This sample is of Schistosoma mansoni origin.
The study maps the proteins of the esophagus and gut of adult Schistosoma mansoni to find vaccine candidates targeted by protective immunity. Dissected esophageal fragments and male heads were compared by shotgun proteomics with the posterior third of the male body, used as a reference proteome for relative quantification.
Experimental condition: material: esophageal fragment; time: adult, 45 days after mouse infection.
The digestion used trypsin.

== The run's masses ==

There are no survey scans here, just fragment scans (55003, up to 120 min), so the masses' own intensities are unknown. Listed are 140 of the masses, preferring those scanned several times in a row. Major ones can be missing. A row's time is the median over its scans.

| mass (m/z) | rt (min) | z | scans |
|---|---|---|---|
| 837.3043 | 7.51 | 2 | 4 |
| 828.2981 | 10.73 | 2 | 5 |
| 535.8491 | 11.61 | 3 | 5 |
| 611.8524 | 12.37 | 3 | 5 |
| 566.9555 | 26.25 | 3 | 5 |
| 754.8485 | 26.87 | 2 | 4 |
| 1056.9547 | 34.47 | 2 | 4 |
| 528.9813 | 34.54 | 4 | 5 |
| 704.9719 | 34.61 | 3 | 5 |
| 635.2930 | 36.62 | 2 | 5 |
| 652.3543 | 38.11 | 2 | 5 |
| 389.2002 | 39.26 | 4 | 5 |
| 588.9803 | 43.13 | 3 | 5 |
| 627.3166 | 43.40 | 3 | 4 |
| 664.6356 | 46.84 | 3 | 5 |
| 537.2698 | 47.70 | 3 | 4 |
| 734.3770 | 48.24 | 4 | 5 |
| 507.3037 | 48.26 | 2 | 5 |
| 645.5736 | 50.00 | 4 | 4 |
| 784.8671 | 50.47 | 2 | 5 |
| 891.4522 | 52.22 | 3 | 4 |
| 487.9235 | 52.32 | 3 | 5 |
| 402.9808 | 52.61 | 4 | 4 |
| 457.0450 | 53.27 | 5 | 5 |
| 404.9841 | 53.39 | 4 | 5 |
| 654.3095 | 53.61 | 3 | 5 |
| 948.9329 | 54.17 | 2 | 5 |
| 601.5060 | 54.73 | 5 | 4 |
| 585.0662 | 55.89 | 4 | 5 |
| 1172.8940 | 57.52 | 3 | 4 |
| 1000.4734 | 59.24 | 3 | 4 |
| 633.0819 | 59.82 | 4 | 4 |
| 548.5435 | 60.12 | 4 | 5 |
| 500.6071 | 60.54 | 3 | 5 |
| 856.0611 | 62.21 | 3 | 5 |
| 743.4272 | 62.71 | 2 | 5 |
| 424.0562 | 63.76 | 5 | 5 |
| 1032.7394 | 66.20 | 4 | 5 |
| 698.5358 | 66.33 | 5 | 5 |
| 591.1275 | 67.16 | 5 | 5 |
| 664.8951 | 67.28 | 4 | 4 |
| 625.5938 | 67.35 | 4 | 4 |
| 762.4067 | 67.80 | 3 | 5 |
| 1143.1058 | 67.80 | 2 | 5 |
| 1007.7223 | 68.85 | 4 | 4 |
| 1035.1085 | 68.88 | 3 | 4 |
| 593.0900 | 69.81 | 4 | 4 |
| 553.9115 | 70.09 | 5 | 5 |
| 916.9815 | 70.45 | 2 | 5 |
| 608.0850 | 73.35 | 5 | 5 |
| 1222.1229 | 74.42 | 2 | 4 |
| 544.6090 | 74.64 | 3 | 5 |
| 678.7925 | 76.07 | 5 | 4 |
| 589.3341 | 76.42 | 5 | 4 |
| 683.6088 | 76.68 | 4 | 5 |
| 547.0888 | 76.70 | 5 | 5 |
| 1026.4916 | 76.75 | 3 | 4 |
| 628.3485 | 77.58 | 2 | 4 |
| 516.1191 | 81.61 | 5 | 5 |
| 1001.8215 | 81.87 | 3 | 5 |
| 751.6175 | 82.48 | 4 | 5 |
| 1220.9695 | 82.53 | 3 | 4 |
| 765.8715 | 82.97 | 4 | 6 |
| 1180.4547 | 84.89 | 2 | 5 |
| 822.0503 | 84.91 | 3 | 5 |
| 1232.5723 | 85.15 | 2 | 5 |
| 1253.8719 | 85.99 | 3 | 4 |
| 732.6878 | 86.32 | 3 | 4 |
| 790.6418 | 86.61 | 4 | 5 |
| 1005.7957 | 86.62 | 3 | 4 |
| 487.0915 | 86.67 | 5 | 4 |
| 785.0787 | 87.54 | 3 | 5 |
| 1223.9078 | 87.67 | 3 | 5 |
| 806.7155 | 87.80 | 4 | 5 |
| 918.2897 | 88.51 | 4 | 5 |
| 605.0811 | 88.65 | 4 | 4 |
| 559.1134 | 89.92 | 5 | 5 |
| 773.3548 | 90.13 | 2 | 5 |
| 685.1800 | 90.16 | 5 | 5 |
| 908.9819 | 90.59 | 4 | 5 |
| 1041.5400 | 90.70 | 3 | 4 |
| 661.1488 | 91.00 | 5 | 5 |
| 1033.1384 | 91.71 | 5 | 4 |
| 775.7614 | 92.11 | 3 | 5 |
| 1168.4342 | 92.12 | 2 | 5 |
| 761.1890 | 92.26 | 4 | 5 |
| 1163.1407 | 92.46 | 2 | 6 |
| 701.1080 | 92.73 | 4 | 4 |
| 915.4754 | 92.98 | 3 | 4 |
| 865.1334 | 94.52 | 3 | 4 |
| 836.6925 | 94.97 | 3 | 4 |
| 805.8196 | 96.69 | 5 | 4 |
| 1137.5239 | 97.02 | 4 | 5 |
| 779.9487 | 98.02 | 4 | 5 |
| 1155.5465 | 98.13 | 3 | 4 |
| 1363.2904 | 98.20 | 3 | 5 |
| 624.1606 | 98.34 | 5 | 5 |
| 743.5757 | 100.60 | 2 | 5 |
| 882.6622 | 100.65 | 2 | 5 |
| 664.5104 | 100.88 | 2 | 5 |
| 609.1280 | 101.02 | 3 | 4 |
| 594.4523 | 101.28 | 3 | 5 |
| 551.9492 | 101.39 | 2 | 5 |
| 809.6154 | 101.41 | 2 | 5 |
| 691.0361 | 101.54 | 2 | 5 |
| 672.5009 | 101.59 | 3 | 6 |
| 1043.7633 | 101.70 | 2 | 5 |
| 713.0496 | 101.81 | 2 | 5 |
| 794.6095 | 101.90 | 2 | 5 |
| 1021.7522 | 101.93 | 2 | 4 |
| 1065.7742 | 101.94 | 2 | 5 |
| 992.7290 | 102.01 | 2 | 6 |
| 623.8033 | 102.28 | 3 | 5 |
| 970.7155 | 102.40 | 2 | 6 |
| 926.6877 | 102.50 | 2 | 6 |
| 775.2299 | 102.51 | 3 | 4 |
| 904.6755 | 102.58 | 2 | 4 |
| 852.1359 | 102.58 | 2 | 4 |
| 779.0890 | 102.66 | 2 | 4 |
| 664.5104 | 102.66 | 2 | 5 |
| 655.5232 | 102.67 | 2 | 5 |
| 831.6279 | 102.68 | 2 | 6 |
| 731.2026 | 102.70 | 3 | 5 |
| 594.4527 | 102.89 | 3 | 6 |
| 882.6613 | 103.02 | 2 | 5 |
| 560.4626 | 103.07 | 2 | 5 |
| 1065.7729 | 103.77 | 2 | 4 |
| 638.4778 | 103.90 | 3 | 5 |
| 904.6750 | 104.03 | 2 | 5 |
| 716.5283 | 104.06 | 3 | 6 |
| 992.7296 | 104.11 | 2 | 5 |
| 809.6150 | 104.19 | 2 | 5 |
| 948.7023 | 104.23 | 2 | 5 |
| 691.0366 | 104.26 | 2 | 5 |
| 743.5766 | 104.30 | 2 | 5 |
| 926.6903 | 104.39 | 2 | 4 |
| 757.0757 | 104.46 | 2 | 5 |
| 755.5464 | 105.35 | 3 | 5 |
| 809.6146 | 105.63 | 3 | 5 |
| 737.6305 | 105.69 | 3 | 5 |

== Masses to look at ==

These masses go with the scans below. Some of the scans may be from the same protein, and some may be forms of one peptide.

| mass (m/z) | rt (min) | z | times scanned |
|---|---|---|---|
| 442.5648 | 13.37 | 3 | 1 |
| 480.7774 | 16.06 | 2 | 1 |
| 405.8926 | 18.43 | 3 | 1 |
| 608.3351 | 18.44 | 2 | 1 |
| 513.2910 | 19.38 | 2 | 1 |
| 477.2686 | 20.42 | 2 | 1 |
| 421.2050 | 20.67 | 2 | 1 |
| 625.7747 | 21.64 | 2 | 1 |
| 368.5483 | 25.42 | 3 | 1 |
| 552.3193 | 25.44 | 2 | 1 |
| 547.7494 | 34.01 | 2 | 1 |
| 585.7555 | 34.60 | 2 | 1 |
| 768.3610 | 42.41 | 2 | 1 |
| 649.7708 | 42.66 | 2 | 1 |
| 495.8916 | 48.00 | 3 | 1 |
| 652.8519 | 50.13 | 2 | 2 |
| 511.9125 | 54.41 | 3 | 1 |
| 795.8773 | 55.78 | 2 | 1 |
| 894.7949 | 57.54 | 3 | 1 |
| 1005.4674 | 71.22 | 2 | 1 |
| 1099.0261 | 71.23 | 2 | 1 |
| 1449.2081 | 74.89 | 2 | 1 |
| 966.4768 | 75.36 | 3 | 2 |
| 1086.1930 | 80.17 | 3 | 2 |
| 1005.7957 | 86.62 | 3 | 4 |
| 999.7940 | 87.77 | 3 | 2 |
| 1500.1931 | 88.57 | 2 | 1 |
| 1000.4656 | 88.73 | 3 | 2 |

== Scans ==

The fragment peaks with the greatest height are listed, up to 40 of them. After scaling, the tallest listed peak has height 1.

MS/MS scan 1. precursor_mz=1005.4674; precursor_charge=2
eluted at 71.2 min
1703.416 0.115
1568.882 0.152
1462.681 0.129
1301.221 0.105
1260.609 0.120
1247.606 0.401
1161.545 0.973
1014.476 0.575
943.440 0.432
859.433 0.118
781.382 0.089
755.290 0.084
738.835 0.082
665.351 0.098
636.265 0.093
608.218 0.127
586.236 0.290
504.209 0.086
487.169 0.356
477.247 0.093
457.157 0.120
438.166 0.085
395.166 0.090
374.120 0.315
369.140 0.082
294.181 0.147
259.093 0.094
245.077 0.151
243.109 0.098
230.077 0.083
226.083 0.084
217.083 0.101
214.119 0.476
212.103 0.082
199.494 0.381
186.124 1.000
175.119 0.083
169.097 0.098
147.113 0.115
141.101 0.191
First choice: NVGDYSNVFAYDEEIFK
Chance of being right: 0.90
Could also be: none in contention
Protein: Rab-gap/tbc-related (G4VII0)
Annotated peaks:
mz,ion
147.11,y1
294.18,y2
665.35,y5
943.44,y7
1014.48,y8
1161.55,y9
1260.61,y10
214.12,b2
636.27,b6
369.14,b4-NH3
186.12,a2
217.08,internal-DE-CO
245.08,internal-DE
259.09,internal-EE
374.12,internal-DEE

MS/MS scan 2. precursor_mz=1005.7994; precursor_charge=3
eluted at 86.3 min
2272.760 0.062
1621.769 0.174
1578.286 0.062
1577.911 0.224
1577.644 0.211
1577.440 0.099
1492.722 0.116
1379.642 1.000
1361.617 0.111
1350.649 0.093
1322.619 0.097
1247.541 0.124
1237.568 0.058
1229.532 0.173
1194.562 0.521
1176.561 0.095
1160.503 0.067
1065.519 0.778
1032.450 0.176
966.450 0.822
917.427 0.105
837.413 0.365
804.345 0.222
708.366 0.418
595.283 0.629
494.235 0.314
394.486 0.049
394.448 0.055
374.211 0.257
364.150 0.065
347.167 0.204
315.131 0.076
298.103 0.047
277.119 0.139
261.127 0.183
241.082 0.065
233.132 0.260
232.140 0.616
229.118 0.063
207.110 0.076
First choice: M[Oxidation]IIGDEELDQSFELGQEVEELTFDGR
Chance of being right: 0.99
Could also be: none in contention
Protein: Putative fatty acid binding protein (G4VCN1)
Annotated peaks:
mz,ion
232.14,y2
347.17,y3
494.24,y4
595.28,y5
708.37,y6
837.41,y7
966.45,y8
1065.52,y9
1194.56,y10
1322.62,y11
1379.64,y12
1492.72,y13
1621.77,y14
261.13,b2
374.21,b3
804.35,b7
917.43,b8
1032.45,b9
1160.50,b10
1247.54,b11
1176.56,y10-H2O
1229.53,b11-H2O
233.13,a2
229.12,internal-LD
277.12,internal-FE
315.13,internal-GQE
364.15,internal-SFE

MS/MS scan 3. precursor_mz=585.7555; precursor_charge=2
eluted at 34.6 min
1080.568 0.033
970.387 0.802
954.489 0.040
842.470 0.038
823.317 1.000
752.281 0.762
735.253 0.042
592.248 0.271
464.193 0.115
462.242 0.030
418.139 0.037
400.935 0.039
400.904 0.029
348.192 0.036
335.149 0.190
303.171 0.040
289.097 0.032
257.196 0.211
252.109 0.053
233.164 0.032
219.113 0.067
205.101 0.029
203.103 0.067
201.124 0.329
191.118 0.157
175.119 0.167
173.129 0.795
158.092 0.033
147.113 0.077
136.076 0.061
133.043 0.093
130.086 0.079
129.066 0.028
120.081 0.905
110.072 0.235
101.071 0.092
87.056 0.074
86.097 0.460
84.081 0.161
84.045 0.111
First choice: SLFAC[Carbamidomethyl]QEC[Carbamidomethyl]R
Chance of being right: 0.99
Could also be: none in contention
Protein: Dynamin-like GTPase OPA1, mitochondrial (A0A3Q0KDR5)
Annotated peaks:
mz,ion
175.12,y1
335.15,y2
464.19,y3
592.25,y4
752.28,y5
823.32,y6
970.39,y7
201.12,b2
348.19,b3
158.09,y1-NH3
735.25,y5-NH3
173.13,a2
191.12,internal-FA-CO
219.11,internal-FA
289.10,internal-C[Carbamidomethyl]Q
418.14,internal-C[Carbamidomethyl]QE
84.05,Imm-E-H2O
86.10,Imm-L/I
101.07,Imm-Q
120.08,Imm-F
133.04,Imm-C(cam)

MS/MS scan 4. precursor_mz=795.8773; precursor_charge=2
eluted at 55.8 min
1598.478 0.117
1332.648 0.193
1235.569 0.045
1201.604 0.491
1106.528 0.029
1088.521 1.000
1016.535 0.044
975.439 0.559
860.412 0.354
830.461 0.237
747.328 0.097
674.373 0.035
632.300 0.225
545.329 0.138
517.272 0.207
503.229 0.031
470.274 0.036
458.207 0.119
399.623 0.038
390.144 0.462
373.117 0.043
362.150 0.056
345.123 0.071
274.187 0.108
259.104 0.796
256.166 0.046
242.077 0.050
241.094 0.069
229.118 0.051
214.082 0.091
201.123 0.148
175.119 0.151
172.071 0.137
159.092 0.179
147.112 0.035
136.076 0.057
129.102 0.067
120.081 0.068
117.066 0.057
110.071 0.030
First choice: [Carbamidomethyl]-SNMIIDLDDNEVR
Chance of being right: 0.60
Could also be: none in contention
Protein: Putative fatty acid binding protein (G4VCN1), if the peptide is right
Annotated peaks:
mz,ion
175.12,y1
274.19,y2
517.27,y4
632.30,y5
747.33,y6
860.41,y7
975.44,y8
1088.52,y9
1201.60,y10
1332.65,y11
259.10,b2
390.14,b3
503.23,b4
241.09,b2-H2O
242.08,b2-NH3
373.12,b3-NH3
117.07,a1
362.15,a3
201.12,internal-ID-CO
229.12,internal-ID

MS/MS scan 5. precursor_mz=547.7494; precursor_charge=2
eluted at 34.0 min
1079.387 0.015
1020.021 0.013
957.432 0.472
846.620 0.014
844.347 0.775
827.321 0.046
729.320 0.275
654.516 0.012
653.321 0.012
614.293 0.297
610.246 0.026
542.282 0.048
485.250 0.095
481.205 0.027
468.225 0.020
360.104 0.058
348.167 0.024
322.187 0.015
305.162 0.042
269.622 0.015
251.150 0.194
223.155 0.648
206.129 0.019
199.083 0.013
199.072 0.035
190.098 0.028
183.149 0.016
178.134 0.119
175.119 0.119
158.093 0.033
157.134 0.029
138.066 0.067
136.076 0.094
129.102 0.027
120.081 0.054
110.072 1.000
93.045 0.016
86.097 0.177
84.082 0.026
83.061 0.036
First choice: HIDDEYFR
Chance of being right: 0.99
Could also be: none in contention
Protein: Large ribosomal subunit protein eL6 (G4VTG3)
Annotated peaks:
mz,ion
175.12,y1
322.19,y2
485.25,y3
614.29,y4
729.32,y5
844.35,y6
957.43,y7
251.15,b2
481.21,b4
610.25,b5
158.09,y1-NH3
305.16,y2-NH3
468.23,y3-NH3
827.32,y6-NH3
348.17,b3-H2O
223.16,a2
360.10,internal-DDE
86.10,Imm-L/I
110.07,Imm-H
120.08,Imm-F
136.08,Imm-Y

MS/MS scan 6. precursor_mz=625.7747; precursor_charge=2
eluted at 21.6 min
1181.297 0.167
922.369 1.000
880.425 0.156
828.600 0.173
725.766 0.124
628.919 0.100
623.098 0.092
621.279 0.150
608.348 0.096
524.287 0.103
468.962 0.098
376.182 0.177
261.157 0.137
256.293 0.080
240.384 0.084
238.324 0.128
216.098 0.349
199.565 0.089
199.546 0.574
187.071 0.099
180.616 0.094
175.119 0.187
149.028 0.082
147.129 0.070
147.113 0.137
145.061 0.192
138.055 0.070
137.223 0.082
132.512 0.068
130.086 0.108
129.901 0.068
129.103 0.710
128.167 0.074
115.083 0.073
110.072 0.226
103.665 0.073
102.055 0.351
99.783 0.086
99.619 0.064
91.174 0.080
First choice: SGALGDEQASC[Carbamidomethyl]R
Chance of being right: 0.90
Could also be: none in contention
Protein: Transmembrane protein (A0AA82MZ70)
Annotated peaks:
mz,ion
175.12,y1
621.28,y5
922.37,y8
145.06,b2
216.10,b3
102.06,Imm-E

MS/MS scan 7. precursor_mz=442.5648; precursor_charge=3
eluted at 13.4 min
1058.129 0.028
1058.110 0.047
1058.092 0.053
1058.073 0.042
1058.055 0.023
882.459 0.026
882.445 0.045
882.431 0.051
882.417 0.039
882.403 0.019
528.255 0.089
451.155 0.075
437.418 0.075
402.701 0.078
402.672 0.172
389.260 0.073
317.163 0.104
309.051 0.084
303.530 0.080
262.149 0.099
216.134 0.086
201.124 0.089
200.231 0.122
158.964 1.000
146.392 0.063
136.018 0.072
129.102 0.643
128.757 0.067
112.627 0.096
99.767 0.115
First choice: SKEVPEKHESR
Chance of being right: 0.90
Could also be: none in contention
Protein: Large ribosomal subunit protein eL6 (G4VTG3)
Annotated peaks:
mz,ion
262.15,y2
528.26,y4
882.45,y7
216.13,b2

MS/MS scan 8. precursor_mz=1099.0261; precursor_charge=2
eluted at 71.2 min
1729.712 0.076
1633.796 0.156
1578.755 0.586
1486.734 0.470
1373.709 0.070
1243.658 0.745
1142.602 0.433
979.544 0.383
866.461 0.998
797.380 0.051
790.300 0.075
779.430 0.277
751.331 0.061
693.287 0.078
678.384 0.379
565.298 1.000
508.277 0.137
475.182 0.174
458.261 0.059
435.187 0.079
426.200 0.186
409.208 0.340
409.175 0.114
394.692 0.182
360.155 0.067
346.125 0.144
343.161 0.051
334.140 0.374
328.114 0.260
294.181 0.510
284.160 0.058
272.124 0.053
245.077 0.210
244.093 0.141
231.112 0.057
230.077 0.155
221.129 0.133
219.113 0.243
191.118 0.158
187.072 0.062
First choice: FADETFNETYISTIGVDFK
Chance of being right: 0.99
Could also be: none in contention
Protein: Putative rab15, 13, 10, 1, 35, 5, and (A0A3Q0KV72)
Annotated peaks:
mz,ion
294.18,y2
409.21,y3
508.28,y4
565.30,y5
678.38,y6
779.43,y7
866.46,y8
979.54,y9
1142.60,y10
1243.66,y11
1486.73,y13
1633.80,y14
219.11,b2
334.14,b3
693.29,b6-H2O
191.12,a2
187.07,internal-AD
244.09,internal-NE
245.08,internal-DE
272.12,internal-GVD
328.11,internal-DET-H2O
346.13,internal-DET

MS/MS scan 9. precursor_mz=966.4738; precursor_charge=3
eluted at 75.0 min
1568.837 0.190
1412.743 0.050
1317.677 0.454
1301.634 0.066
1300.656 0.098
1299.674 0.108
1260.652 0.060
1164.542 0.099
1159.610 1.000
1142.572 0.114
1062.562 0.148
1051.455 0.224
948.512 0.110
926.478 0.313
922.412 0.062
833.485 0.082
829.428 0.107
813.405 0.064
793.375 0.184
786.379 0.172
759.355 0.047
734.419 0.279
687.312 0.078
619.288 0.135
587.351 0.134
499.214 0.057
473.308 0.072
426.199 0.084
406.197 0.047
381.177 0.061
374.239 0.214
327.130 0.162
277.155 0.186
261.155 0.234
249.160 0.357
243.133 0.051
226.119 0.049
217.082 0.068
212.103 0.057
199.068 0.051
First choice: YLESSNVEELSSELGTPNDVFNVINK
Chance of being right: 0.99
Could also be: none in contention
Protein: Putative fatty acid binding protein (G4VCN1)
Annotated peaks:
mz,ion
261.16,y2
374.24,y3
473.31,y4
587.35,y5
734.42,y6
833.49,y7
948.51,y8
1062.56,y9
1159.61,y10
1260.65,y11
1317.68,y12
277.16,b2
406.20,b3
793.38,b7
922.41,b8
1051.46,b9
1164.54,b10
1299.67,y12-H2O
1300.66,y12-NH3
1412.74,y13-H2O
249.16,a2
212.10,internal-PN
217.08,internal-ES
243.13,internal-LE
327.13,internal-PND
426.20,internal-PNDV
687.31,internal-PNDVFN

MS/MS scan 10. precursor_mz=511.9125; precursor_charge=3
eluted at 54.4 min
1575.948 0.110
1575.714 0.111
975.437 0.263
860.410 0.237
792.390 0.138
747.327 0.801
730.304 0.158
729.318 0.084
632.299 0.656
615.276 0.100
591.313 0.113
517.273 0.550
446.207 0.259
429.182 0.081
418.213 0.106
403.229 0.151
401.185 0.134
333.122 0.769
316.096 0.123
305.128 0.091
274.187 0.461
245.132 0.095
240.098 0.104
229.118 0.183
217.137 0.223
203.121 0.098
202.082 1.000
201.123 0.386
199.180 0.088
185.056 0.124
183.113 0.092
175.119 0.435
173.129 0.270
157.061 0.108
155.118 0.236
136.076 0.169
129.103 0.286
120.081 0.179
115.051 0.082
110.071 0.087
First choice: SNMIIDLDDNEVR
Chance of being right: 0.99
Could also be: none in contention
Protein: Putative fatty acid binding protein (G4VCN1)
Annotated peaks:
mz,ion
175.12,y1
274.19,y2
403.23,y3
517.27,y4
632.30,y5
747.33,y6
860.41,y7
975.44,y8
202.08,b2
333.12,b3
446.21,b4
615.28,y5-NH3
729.32,y6-H2O
730.30,y6-NH3
185.06,b2-NH3
316.10,b3-NH3
429.18,b4-NH3
305.13,a3
418.21,a4
201.12,internal-ID-CO
217.14,internal-MI-CO
229.12,internal-ID
245.13,internal-MI

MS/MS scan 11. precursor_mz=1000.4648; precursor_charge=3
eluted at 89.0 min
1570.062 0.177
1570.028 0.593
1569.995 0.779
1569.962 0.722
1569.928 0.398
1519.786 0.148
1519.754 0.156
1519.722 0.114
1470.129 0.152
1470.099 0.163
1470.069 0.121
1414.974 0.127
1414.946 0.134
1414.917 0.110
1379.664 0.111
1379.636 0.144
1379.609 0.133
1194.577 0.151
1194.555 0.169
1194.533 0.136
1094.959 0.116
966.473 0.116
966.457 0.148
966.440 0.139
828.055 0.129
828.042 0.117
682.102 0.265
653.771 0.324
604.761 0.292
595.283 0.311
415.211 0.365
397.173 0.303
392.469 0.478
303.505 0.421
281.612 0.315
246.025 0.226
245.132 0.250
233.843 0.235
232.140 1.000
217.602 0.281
Relative to scan 2, the neutral mass is about 16.00 Da lighter. Recurring here: that scan's y2, y5, y8, y10 and y12.
First choice: MIIGDEELDQSFELGQEVEELTFDGR
Chance of being right: 0.60
Could also be: none in contention
Protein: Putative fatty acid binding protein (G4VCN1), if the peptide is right
Annotated peaks:
mz,ion
232.14,y2
595.28,y5
966.46,y8
1194.56,y10
1379.64,y12
245.13,b2

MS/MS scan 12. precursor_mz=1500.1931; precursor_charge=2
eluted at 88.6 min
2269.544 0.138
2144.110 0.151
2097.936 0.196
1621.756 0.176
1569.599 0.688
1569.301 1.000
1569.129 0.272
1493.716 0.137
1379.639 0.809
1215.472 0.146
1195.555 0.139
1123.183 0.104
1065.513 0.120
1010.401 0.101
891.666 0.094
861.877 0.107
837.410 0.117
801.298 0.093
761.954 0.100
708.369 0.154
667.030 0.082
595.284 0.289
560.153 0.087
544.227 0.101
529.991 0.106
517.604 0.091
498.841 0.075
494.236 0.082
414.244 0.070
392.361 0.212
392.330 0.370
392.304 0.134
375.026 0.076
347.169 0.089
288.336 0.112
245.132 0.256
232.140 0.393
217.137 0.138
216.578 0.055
Relative to scan 2, the neutral mass is about 16.00 Da lighter. The peaks in common include that scan's y3, y4, y5, y6, y7, y9, y12 and y14.
First choice: MIIGDEELDQSFELGQEVEELTFDGR
Chance of being right: 0.90
Could also be: none in contention
Protein: Putative fatty acid binding protein (G4VCN1)
Annotated peaks:
mz,ion
232.14,y2
347.17,y3
494.24,y4
595.28,y5
708.37,y6
837.41,y7
1065.51,y9
1379.64,y12
1621.76,y14
245.13,b2
217.14,a2

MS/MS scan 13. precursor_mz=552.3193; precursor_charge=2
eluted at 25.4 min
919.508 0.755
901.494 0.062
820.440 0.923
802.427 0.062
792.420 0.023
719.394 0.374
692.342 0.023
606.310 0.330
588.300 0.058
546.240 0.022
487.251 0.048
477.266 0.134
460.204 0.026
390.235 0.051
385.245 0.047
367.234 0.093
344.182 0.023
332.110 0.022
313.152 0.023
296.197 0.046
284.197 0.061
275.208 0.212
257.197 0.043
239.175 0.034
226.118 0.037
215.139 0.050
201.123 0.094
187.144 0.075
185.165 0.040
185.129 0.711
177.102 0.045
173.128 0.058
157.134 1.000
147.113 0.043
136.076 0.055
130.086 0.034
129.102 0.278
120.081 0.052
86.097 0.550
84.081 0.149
First choice: AIVTIESDKK
Chance of being right: 0.99
Could also be: none in contention
Protein: Putative fatty acid binding protein (G4VCN1)
Annotated peaks:
mz,ion
147.11,y1
275.21,y2
390.24,y3
477.27,y4
606.31,y5
719.39,y6
820.44,y7
919.51,y8
185.13,b2
284.20,b3
385.25,b4
129.10,y1-H2O
130.09,y1-NH3
257.20,y2-H2O
588.30,y5-H2O
802.43,y7-H2O
901.49,y8-H2O
367.23,b4-H2O
157.13,a2
173.13,internal-VT-CO
187.14,internal-TI-CO
201.12,internal-VT
215.14,internal-TI
332.11,internal-ESD
344.18,internal-TIE
460.20,internal-ESDK
84.08,Imm-K-NH3
86.10,Imm-L/I

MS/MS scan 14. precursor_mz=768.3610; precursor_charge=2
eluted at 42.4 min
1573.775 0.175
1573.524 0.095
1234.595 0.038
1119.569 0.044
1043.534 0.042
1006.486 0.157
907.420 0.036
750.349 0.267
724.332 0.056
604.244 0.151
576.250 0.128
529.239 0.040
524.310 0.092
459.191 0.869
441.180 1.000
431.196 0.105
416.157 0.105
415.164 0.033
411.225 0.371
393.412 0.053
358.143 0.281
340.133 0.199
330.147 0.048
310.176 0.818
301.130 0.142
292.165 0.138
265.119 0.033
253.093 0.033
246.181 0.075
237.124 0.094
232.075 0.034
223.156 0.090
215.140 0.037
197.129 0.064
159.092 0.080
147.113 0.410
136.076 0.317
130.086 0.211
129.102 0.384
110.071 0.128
First choice: unknown

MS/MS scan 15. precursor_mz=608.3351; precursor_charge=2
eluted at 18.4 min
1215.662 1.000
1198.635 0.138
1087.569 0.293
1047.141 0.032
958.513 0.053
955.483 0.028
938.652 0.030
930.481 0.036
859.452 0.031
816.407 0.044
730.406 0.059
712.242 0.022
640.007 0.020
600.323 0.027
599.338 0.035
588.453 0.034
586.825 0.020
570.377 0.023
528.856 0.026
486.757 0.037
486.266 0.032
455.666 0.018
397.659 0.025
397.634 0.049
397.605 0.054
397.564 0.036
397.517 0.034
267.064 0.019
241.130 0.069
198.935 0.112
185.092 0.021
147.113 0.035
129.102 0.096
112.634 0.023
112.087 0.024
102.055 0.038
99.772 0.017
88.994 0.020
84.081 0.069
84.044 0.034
First choice: TRVEC[Carbamidomethyl]AVRPK
Chance of being right: 0.99
Could also be: none in contention
Protein: Large ribosomal subunit protein eL6 (G4VTG3)
Annotated peaks:
mz,ion
147.11,y1
570.38,y5
730.41,y6
859.45,y7
958.51,y8
486.27,b4
816.41,b7
486.76,b8²⁺
129.10,y1-H2O
241.13,b2-NH3
955.48,b8-NH3
599.34,precursor-H2O²⁺
1215.66,precursor
84.04,Imm-E-H2O
84.08,Imm-K-NH3
102.06,Imm-E
112.09,Imm-R-NH3

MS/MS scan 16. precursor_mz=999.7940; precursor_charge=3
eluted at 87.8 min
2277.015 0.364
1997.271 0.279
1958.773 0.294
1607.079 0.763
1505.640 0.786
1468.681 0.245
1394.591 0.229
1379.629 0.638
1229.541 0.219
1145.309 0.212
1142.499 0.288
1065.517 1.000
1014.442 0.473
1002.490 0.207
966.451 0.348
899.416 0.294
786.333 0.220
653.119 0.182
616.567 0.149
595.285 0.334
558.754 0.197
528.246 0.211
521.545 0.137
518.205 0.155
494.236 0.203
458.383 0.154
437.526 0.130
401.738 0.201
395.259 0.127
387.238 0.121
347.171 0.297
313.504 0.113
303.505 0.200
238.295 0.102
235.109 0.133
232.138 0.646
Against scan 2, this peptide measures about 18.02 Da lighter. Shared peaks include scan 2's y2, y3, y4, y5, y8, y9 and y12. Shifted by that mass: that scan's b7 to 786.33, b8 to 899.42, b9 to 1014.44, b10 to 1142.50, b11 to 1229.54.
First choice: M[Oxidation]IIGD[Dehydrated]EELDQSFELGQEVEELTFDGR
Chance of being right: 0.60
Could also be: M[Oxidation]IIGDE[Dehydrated]ELDQSFELGQEVEELTFDGR (confidence 0.10); M[Oxidation]IIGDEE[Dehydrated]LDQSFELGQEVEELTFDGR (confidence 0.10)
Protein: Putative fatty acid binding protein (G4VCN1)
Annotated peaks for the first candidate:
mz,ion
232.14,y2
347.17,y3
494.24,y4
595.29,y5
966.45,y8
1065.52,y9
1379.63,y12
528.25,b5
786.33,b7
899.42,b8
1014.44,b9
1142.50,b10
1229.54,b11
1505.64,b13
235.11,internal-SF

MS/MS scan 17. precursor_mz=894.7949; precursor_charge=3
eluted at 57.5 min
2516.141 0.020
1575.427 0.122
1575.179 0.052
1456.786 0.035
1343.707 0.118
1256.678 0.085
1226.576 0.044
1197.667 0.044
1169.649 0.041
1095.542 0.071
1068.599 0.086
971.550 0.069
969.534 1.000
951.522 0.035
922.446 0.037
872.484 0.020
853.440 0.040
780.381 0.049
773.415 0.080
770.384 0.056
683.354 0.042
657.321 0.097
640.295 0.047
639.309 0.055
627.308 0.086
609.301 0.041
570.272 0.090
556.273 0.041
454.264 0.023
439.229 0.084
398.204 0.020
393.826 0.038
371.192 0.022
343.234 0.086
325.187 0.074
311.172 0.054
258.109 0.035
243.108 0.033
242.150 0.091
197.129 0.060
First choice: IQENATPVQNMLSSTVPVNSTQPVK
Chance of being right: 0.99
Could also be: none in contention
Protein: Putative rab15, 13, 10, 1, 35, 5, and (A0A3Q0KV72)
Annotated peaks:
mz,ion
343.23,y3
773.42,y7
872.48,y8
969.53,y9
1068.60,y10
1169.65,y11
1256.68,y12
1343.71,y13
1456.79,y14
242.15,b2
371.19,b3
556.27,b5
657.32,b6
853.44,b8
1095.54,b10
1226.58,b11
454.26,y4-NH3
951.52,y9-H2O
639.31,b6-H2O
640.30,b6-NH3
197.13,internal-PV
243.11,internal-QN
258.11,internal-QE
311.17,internal-PVN
325.19,internal-PVQ
398.20,internal-PVNS
439.23,internal-PVQN
570.27,internal-PVQNM
627.31,internal-PVNSTQ
683.35,internal-PVQNML

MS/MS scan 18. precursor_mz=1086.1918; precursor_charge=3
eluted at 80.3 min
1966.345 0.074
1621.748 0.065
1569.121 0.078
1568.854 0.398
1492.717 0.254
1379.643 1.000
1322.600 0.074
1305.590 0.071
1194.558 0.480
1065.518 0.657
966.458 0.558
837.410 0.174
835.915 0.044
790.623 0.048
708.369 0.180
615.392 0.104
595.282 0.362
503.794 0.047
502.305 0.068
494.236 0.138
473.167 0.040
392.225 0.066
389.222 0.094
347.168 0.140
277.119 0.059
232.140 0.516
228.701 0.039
Against scan 2, the neutral mass is about 241.18 Da heavier. The peaks in common include that scan's y6, y7, y8, y9, y10, y12, y13 and y14. Shifted by that mass: scan 2's b2 to 502.31 (b4 here), b3 to 615.39 (b5 here).
First choice: IKM[Oxidation]IIGDEELDQSFELGQEVEELTFDGR
Chance of being right: 0.99
Could also be: none in contention
Protein: Putative fatty acid binding protein (G4VCN1)
Annotated peaks:
mz,ion
232.14,y2
347.17,y3
494.24,y4
595.28,y5
708.37,y6
837.41,y7
966.46,y8
1065.52,y9
1194.56,y10
1379.64,y12
1492.72,y13
1621.75,y14
389.22,b3
502.31,b4
615.39,b5
1305.59,y11-NH3
277.12,internal-FE

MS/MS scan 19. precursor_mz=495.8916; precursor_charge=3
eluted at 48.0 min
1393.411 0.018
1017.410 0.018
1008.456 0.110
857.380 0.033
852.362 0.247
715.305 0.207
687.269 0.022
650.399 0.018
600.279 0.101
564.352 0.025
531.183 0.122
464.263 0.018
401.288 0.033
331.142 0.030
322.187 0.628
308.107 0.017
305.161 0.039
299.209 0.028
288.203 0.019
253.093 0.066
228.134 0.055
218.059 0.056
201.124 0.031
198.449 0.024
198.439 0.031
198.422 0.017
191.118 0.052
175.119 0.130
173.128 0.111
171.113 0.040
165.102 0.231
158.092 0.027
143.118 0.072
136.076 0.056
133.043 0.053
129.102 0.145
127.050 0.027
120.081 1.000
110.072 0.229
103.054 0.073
First choice: FC[Carbamidomethyl]GLGVHDYDFR
Chance of being right: 0.99
Could also be: none in contention
Protein: MIT domain-containing protein (A0A3Q0KEX9)
Annotated peaks:
mz,ion
175.12,y1
322.19,y2
600.28,y4
715.31,y5
852.36,y6
1008.46,y8
308.11,b2
158.09,y1-NH3
305.16,y2-NH3
143.12,internal-GL-CO
171.11,internal-GL
218.06,internal-C[Carbamidomethyl]G
228.13,internal-GLG
253.09,internal-HD
331.14,internal-C[Carbamidomethyl]GL
531.18,internal-HDYD
110.07,Imm-H
120.08,Imm-F
133.04,Imm-C(cam)
136.08,Imm-Y

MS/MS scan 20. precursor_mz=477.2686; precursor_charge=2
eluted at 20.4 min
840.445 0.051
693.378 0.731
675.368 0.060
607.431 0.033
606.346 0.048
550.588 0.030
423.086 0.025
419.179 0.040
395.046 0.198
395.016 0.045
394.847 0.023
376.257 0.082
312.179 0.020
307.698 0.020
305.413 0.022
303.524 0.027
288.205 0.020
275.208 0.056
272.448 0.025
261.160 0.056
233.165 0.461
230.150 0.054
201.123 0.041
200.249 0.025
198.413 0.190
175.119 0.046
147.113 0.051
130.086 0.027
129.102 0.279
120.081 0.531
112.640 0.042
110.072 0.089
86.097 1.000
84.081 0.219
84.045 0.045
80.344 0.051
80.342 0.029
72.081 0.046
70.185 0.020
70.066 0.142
First choice: LFSTETKK
Chance of being right: 0.99
Could also be: none in contention
Protein: Large ribosomal subunit protein eL6 (G4VTG3)
Annotated peaks:
mz,ion
147.11,y1
275.21,y2
376.26,y3
606.35,y5
693.38,y6
840.45,y7
261.16,b2
129.10,y1-H2O
130.09,y1-NH3
675.37,y6-H2O
233.17,a2
230.15,internal-TK
419.18,internal-STET
84.05,Imm-E-H2O
84.08,Imm-K-NH3
86.10,Imm-L/I
120.08,Imm-F

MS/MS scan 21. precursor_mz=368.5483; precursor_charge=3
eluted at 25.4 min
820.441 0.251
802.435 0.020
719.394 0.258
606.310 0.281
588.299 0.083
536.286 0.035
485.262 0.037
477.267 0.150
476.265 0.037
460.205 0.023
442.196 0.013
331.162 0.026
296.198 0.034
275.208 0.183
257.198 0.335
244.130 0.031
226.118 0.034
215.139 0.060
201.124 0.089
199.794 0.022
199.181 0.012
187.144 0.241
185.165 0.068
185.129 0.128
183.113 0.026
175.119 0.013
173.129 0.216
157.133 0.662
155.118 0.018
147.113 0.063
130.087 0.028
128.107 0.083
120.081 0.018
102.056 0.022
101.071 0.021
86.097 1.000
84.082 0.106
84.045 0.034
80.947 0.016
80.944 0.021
Same neutral mass as scan 13, at another charge and at about the same time. Shared peaks include scan 13's b2, y1, y2, y4, y5, y6 and y7.
First choice: AIVTIESDKK
Chance of being right: 0.99
Could also be: none in contention
Protein: Putative fatty acid binding protein (G4VCN1)
Annotated peaks:
mz,ion
147.11,y1
275.21,y2
477.27,y4
606.31,y5
719.39,y6
820.44,y7
185.13,b2
130.09,y1-NH3
257.20,y2-H2O
588.30,y5-H2O
802.44,y7-H2O
157.13,a2
173.13,internal-VT-CO
183.11,internal-VT-H2O
187.14,internal-TI-CO
201.12,internal-VT
215.14,internal-TI
244.13,internal-DK
331.16,internal-SDK
460.21,internal-ESDK
84.05,Imm-E-H2O
84.08,Imm-K-NH3
86.10,Imm-L/I
102.06,Imm-E

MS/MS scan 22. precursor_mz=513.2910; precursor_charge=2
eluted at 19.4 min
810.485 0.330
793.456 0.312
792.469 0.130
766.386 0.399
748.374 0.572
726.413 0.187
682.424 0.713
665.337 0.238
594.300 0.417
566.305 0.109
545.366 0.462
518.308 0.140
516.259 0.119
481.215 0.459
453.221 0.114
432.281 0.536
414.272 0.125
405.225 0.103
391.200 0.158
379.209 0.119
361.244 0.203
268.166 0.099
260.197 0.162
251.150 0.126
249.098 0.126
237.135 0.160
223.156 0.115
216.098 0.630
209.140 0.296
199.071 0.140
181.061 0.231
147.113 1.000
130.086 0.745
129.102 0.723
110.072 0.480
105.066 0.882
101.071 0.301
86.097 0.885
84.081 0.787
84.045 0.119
First choice: SQQHIATIK
Chance of being right: 0.99
Could also be: none in contention
Protein: Putative fatty acid binding protein (G4VCN1)
Annotated peaks:
mz,ion
147.11,y1
260.20,y2
361.24,y3
432.28,y4
545.37,y5
682.42,y6
810.49,y7
216.10,b2
481.22,b4
594.30,b5
665.34,b6
766.39,b7
129.10,y1-H2O
130.09,y1-NH3
414.27,y4-H2O
792.47,y7-H2O
793.46,y7-NH3
199.07,b2-NH3
748.37,b7-H2O
453.22,a4
566.31,a5
223.16,internal-HI-CO
251.15,internal-HI
379.21,internal-QHI
84.05,Imm-Q-NH3
84.08,Imm-K-NH3
86.10,Imm-L/I
101.07,Imm-Q
110.07,Imm-H

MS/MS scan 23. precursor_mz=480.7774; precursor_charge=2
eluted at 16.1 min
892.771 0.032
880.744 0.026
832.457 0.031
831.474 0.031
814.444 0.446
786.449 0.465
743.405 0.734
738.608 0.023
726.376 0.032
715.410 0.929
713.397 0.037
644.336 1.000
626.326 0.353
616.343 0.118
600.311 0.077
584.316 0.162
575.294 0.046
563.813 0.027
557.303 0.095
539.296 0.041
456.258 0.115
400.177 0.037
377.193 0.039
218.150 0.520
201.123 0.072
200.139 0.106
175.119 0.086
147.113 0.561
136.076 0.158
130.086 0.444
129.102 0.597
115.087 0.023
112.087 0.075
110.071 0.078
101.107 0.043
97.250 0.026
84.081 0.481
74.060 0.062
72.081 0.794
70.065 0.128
First choice: RAVETSVAK
Chance of being right: 0.99
Could also be: none in contention
Protein: Putative rab15, 13, 10, 1, 35, 5, and (A0A3Q0KV72)
Annotated peaks:
mz,ion
147.11,y1
218.15,y2
456.26,b4
557.30,b5
644.34,b6
743.41,b7
814.44,b8
129.10,y1-H2O
130.09,y1-NH3
200.14,y2-H2O
201.12,y2-NH3
539.30,b5-H2O
626.33,b6-H2O
726.38,b7-NH3
616.34,a6
715.41,a7
786.45,a8
72.08,Imm-V
74.06,Imm-T
84.08,Imm-K-NH3
101.11,Imm-K
112.09,Imm-R-NH3

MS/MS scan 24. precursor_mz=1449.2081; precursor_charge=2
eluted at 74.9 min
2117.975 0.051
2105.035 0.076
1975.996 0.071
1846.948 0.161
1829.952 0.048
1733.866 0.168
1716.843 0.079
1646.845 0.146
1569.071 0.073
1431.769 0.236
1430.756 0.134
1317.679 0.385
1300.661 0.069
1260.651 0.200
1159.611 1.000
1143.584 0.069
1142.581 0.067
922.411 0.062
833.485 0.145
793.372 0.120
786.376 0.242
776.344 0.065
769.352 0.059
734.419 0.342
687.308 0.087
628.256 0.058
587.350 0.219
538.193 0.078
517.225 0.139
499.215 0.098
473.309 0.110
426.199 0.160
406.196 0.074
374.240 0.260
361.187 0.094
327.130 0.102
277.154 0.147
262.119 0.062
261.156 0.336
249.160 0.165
The same neutral mass as scan 9, in a different charge state and at about the same time. The peaks in common include that scan's y3, y4, y5, y6, y7, y10, y11 and y12.
First choice: YLESSNVEELSSELGTPNDVFNVINK
Chance of being right: 0.99
Could also be: none in contention
Protein: Putative fatty acid binding protein (G4VCN1)
Annotated peaks:
mz,ion
261.16,y2
374.24,y3
473.31,y4
587.35,y5
734.42,y6
833.49,y7
1159.61,y10
1260.65,y11
1317.68,y12
1430.76,y13
1646.85,y15
1733.87,y16
1846.95,y17
1976.00,y18
2105.04,y19
277.15,b2
406.20,b3
793.37,b7
922.41,b8
1142.58,y10-NH3
1300.66,y12-NH3
1716.84,y16-NH3
776.34,b7-NH3
249.16,a2
262.12,internal-FN
327.13,internal-PND
361.19,internal-VFN
426.20,internal-PNDV
687.31,internal-PNDVFN
1143.58,y10-NH3 13C

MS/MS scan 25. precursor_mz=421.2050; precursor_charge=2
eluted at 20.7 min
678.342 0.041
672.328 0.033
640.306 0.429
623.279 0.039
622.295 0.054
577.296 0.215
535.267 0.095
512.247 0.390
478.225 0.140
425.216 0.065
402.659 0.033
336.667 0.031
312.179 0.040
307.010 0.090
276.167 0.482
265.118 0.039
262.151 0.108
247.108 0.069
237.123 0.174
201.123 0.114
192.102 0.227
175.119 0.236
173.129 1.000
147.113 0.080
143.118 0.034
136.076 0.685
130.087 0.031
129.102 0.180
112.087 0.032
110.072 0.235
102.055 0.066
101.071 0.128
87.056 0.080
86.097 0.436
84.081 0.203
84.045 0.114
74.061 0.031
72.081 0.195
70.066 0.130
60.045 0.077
First choice: YTVSDTR
Chance of being right: 0.99
Could also be: none in contention
Protein: Large ribosomal subunit protein eL6 (G4VTG3)
Annotated peaks:
mz,ion
175.12,y1
276.17,y2
478.23,y4
577.30,y5
678.34,y6
265.12,b2
247.11,b2-H2O
237.12,a2
60.05,Imm-S
72.08,Imm-V
74.06,Imm-T
112.09,Imm-R-NH3
136.08,Imm-Y

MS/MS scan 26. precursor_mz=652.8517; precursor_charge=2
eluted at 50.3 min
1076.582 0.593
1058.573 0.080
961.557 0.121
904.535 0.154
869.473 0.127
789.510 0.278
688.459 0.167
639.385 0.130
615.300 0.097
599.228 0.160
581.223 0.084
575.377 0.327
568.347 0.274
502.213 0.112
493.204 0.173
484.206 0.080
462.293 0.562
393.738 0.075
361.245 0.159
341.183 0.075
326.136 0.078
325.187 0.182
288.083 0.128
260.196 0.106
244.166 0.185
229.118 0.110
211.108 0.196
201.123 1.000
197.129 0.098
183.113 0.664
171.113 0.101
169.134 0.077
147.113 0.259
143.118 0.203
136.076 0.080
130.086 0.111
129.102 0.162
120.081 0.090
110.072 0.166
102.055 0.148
First choice: EVDGDTLITTIK
Chance of being right: 0.99
Could also be: none in contention
Protein: Putative fatty acid binding protein (G4VCN1)
Annotated peaks:
mz,ion
147.11,y1
260.20,y2
361.25,y3
462.29,y4
575.38,y5
688.46,y6
789.51,y7
904.54,y8
961.56,y9
1076.58,y10
229.12,b2
129.10,y1-H2O
130.09,y1-NH3
1058.57,y10-H2O
211.11,b2-H2O
326.14,b3-H2O
599.23,b6-H2O
102.06,a1
201.12,a2
288.08,internal-DGD

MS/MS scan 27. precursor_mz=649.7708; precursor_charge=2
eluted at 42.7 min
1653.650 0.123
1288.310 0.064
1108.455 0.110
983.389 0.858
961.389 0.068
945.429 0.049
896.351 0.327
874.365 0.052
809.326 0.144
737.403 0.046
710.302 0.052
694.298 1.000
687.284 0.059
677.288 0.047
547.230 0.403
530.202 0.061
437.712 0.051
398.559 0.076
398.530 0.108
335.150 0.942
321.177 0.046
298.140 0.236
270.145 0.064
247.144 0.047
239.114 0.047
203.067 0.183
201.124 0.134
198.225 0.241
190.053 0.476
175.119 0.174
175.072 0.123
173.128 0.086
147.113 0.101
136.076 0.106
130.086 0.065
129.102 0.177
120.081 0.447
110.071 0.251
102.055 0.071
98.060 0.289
First choice: DSLSSDFPDC[Carbamidomethyl]R
Chance of being right: 0.99
Could also be: none in contention
Protein: Dynamin-like GTPase OPA1, mitochondrial (A0A3Q0KDR5)
Annotated peaks:
mz,ion
175.12,y1
335.15,y2
547.23,y4
694.30,y5
809.33,y6
896.35,y7
983.39,y8
203.07,b2
530.20,y4-NH3
298.14,b3-H2O
175.07,a2
173.13,internal-SL-CO
201.12,internal-SL
120.08,Imm-F

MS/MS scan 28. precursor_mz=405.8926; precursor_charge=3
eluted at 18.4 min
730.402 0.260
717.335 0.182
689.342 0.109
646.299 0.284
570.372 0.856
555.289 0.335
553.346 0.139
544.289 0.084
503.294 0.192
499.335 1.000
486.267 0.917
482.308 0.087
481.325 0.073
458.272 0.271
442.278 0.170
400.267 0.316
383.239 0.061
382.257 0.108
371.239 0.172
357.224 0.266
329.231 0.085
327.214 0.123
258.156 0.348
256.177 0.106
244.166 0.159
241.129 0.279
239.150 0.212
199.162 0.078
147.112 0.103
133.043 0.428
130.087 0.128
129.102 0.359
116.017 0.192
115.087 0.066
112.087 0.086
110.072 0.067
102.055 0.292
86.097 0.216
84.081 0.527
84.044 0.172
The same neutral mass as scan 15, at another charge and at about the same time. Shared peaks include that scan's b4, y1, y5 and y6.
First choice: TRVEC[Carbamidomethyl]AVRPK
Chance of being right: 0.99
Could also be: none in contention
Protein: Large ribosomal subunit protein eL6 (G4VTG3)
Annotated peaks:
mz,ion
147.11,y1
244.17,y2
400.27,y3
499.34,y4
570.37,y5
730.40,y6
258.16,b2
357.22,b3
486.27,b4
646.30,b5
717.34,b6
129.10,y1-H2O
130.09,y1-NH3
382.26,y3-H2O
383.24,y3-NH3
481.33,y4-H2O
482.31,y4-NH3
553.35,y5-NH3
241.13,b2-NH3
329.23,a3
458.27,a4
689.34,a6
256.18,internal-RV
327.21,internal-AVR
84.04,Imm-E-H2O
84.08,Imm-K-NH3
102.06,Imm-E
112.09,Imm-R-NH3
133.04,Imm-C(cam)

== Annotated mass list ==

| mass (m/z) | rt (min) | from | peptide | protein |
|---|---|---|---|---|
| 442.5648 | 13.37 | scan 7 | SKEVPEKHESR | Large ribosomal subunit protein eL6 (G4VTG3) |
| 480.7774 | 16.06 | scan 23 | RAVETSVAK | Putative rab15, 13, 10, 1, 35, 5, and (A0A3Q0KV72) |
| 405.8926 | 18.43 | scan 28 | TRVEC[Carbamidomethyl]AVRPK | Large ribosomal subunit protein eL6 (G4VTG3) |
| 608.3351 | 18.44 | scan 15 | TRVEC[Carbamidomethyl]AVRPK | Large ribosomal subunit protein eL6 (G4VTG3) |
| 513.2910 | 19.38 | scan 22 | SQQHIATIK | Putative fatty acid binding protein (G4VCN1) |
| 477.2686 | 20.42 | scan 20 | LFSTETKK | Large ribosomal subunit protein eL6 (G4VTG3) |
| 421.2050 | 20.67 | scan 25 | YTVSDTR | Large ribosomal subunit protein eL6 (G4VTG3) |
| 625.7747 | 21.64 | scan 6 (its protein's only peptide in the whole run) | SGALGDEQASC[Carbamidomethyl]R | Transmembrane protein (A0AA82MZ70) (rests on one peptide) |
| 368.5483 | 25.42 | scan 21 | AIVTIESDKK | Putative fatty acid binding protein (G4VCN1) |
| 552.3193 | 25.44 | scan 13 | AIVTIESDKK | Putative fatty acid binding protein (G4VCN1) |
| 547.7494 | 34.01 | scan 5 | HIDDEYFR | Large ribosomal subunit protein eL6 (G4VTG3) |
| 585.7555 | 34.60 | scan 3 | SLFAC[Carbamidomethyl]QEC[Carbamidomethyl]R | Dynamin-like GTPase OPA1, mitochondrial (A0A3Q0KDR5) |
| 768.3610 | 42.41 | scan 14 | unknown | - |
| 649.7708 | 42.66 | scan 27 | DSLSSDFPDC[Carbamidomethyl]R | Dynamin-like GTPase OPA1, mitochondrial (A0A3Q0KDR5) |
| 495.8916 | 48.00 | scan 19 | FC[Carbamidomethyl]GLGVHDYDFR | MIT domain-containing protein (A0A3Q0KEX9) |
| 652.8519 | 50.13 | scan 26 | EVDGDTLITTIK | Putative fatty acid binding protein (G4VCN1) |
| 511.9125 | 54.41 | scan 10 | SNMIIDLDDNEVR | Putative fatty acid binding protein (G4VCN1) |
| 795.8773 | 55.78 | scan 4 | [Carbamidomethyl]-SNMIIDLDDNEVR (uncertain) | Putative fatty acid binding protein (G4VCN1), if the peptide is right |
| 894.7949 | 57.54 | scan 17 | IQENATPVQNMLSSTVPVNSTQPVK | Putative rab15, 13, 10, 1, 35, 5, and (A0A3Q0KV72) |
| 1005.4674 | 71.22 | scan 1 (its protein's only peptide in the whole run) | NVGDYSNVFAYDEEIFK | Rab-gap/tbc-related (G4VII0) (rests on one peptide) |
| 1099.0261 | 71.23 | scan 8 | FADETFNETYISTIGVDFK | Putative rab15, 13, 10, 1, 35, 5, and (A0A3Q0KV72) |
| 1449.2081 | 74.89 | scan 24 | YLESSNVEELSSELGTPNDVFNVINK | Putative fatty acid binding protein (G4VCN1) |
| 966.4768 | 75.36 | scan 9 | YLESSNVEELSSELGTPNDVFNVINK | Putative fatty acid binding protein (G4VCN1) |
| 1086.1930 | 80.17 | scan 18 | IKM[Oxidation]IIGDEELDQSFELGQEVEELTFDGR | Putative fatty acid binding protein (G4VCN1) |
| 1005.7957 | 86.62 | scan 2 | M[Oxidation]IIGDEELDQSFELGQEVEELTFDGR | Putative fatty acid binding protein (G4VCN1) |
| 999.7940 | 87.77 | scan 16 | M[Oxidation]IIGD[Dehydrated]EELDQSFELGQEVEELTFDGR (site uncertain) | Putative fatty acid binding protein (G4VCN1) |
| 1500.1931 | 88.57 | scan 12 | MIIGDEELDQSFELGQEVEELTFDGR | Putative fatty acid binding protein (G4VCN1) |
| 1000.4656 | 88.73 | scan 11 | MIIGDEELDQSFELGQEVEELTFDGR (uncertain) | Putative fatty acid binding protein (G4VCN1), if the peptide is right |

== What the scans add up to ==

- Scans 2, 9, 10, 12, 13, 16, 18, 21, 22, 24 and 26: 7 peptides of Putative fatty acid binding protein (G4VCN1). These scans cover residues 10-35, 38-78, 82-91 and 108-128 of its 132 residues. Scans 4 and 11 may belong here too.
- Scans 3 and 27: 2 peptides of Dynamin-like GTPase OPA1, mitochondrial (A0A3Q0KDR5). These scans cover residues 777-785 and 822-832 of its 917 residues.
- Scans 5, 7, 15, 20, 25 and 28: 5 peptides of Large ribosomal subunit protein eL6 (G4VTG3). These scans cover residues 2-11, 48-58, 158-165 and 179-193 of its 238 residues.
- Scans 8, 17 and 23: 3 peptides of Putative rab15, 13, 10, 1, 35, 5, and (A0A3Q0KV72). These scans cover residues 28-46, 129-137 and 169-193 of its 199 residues.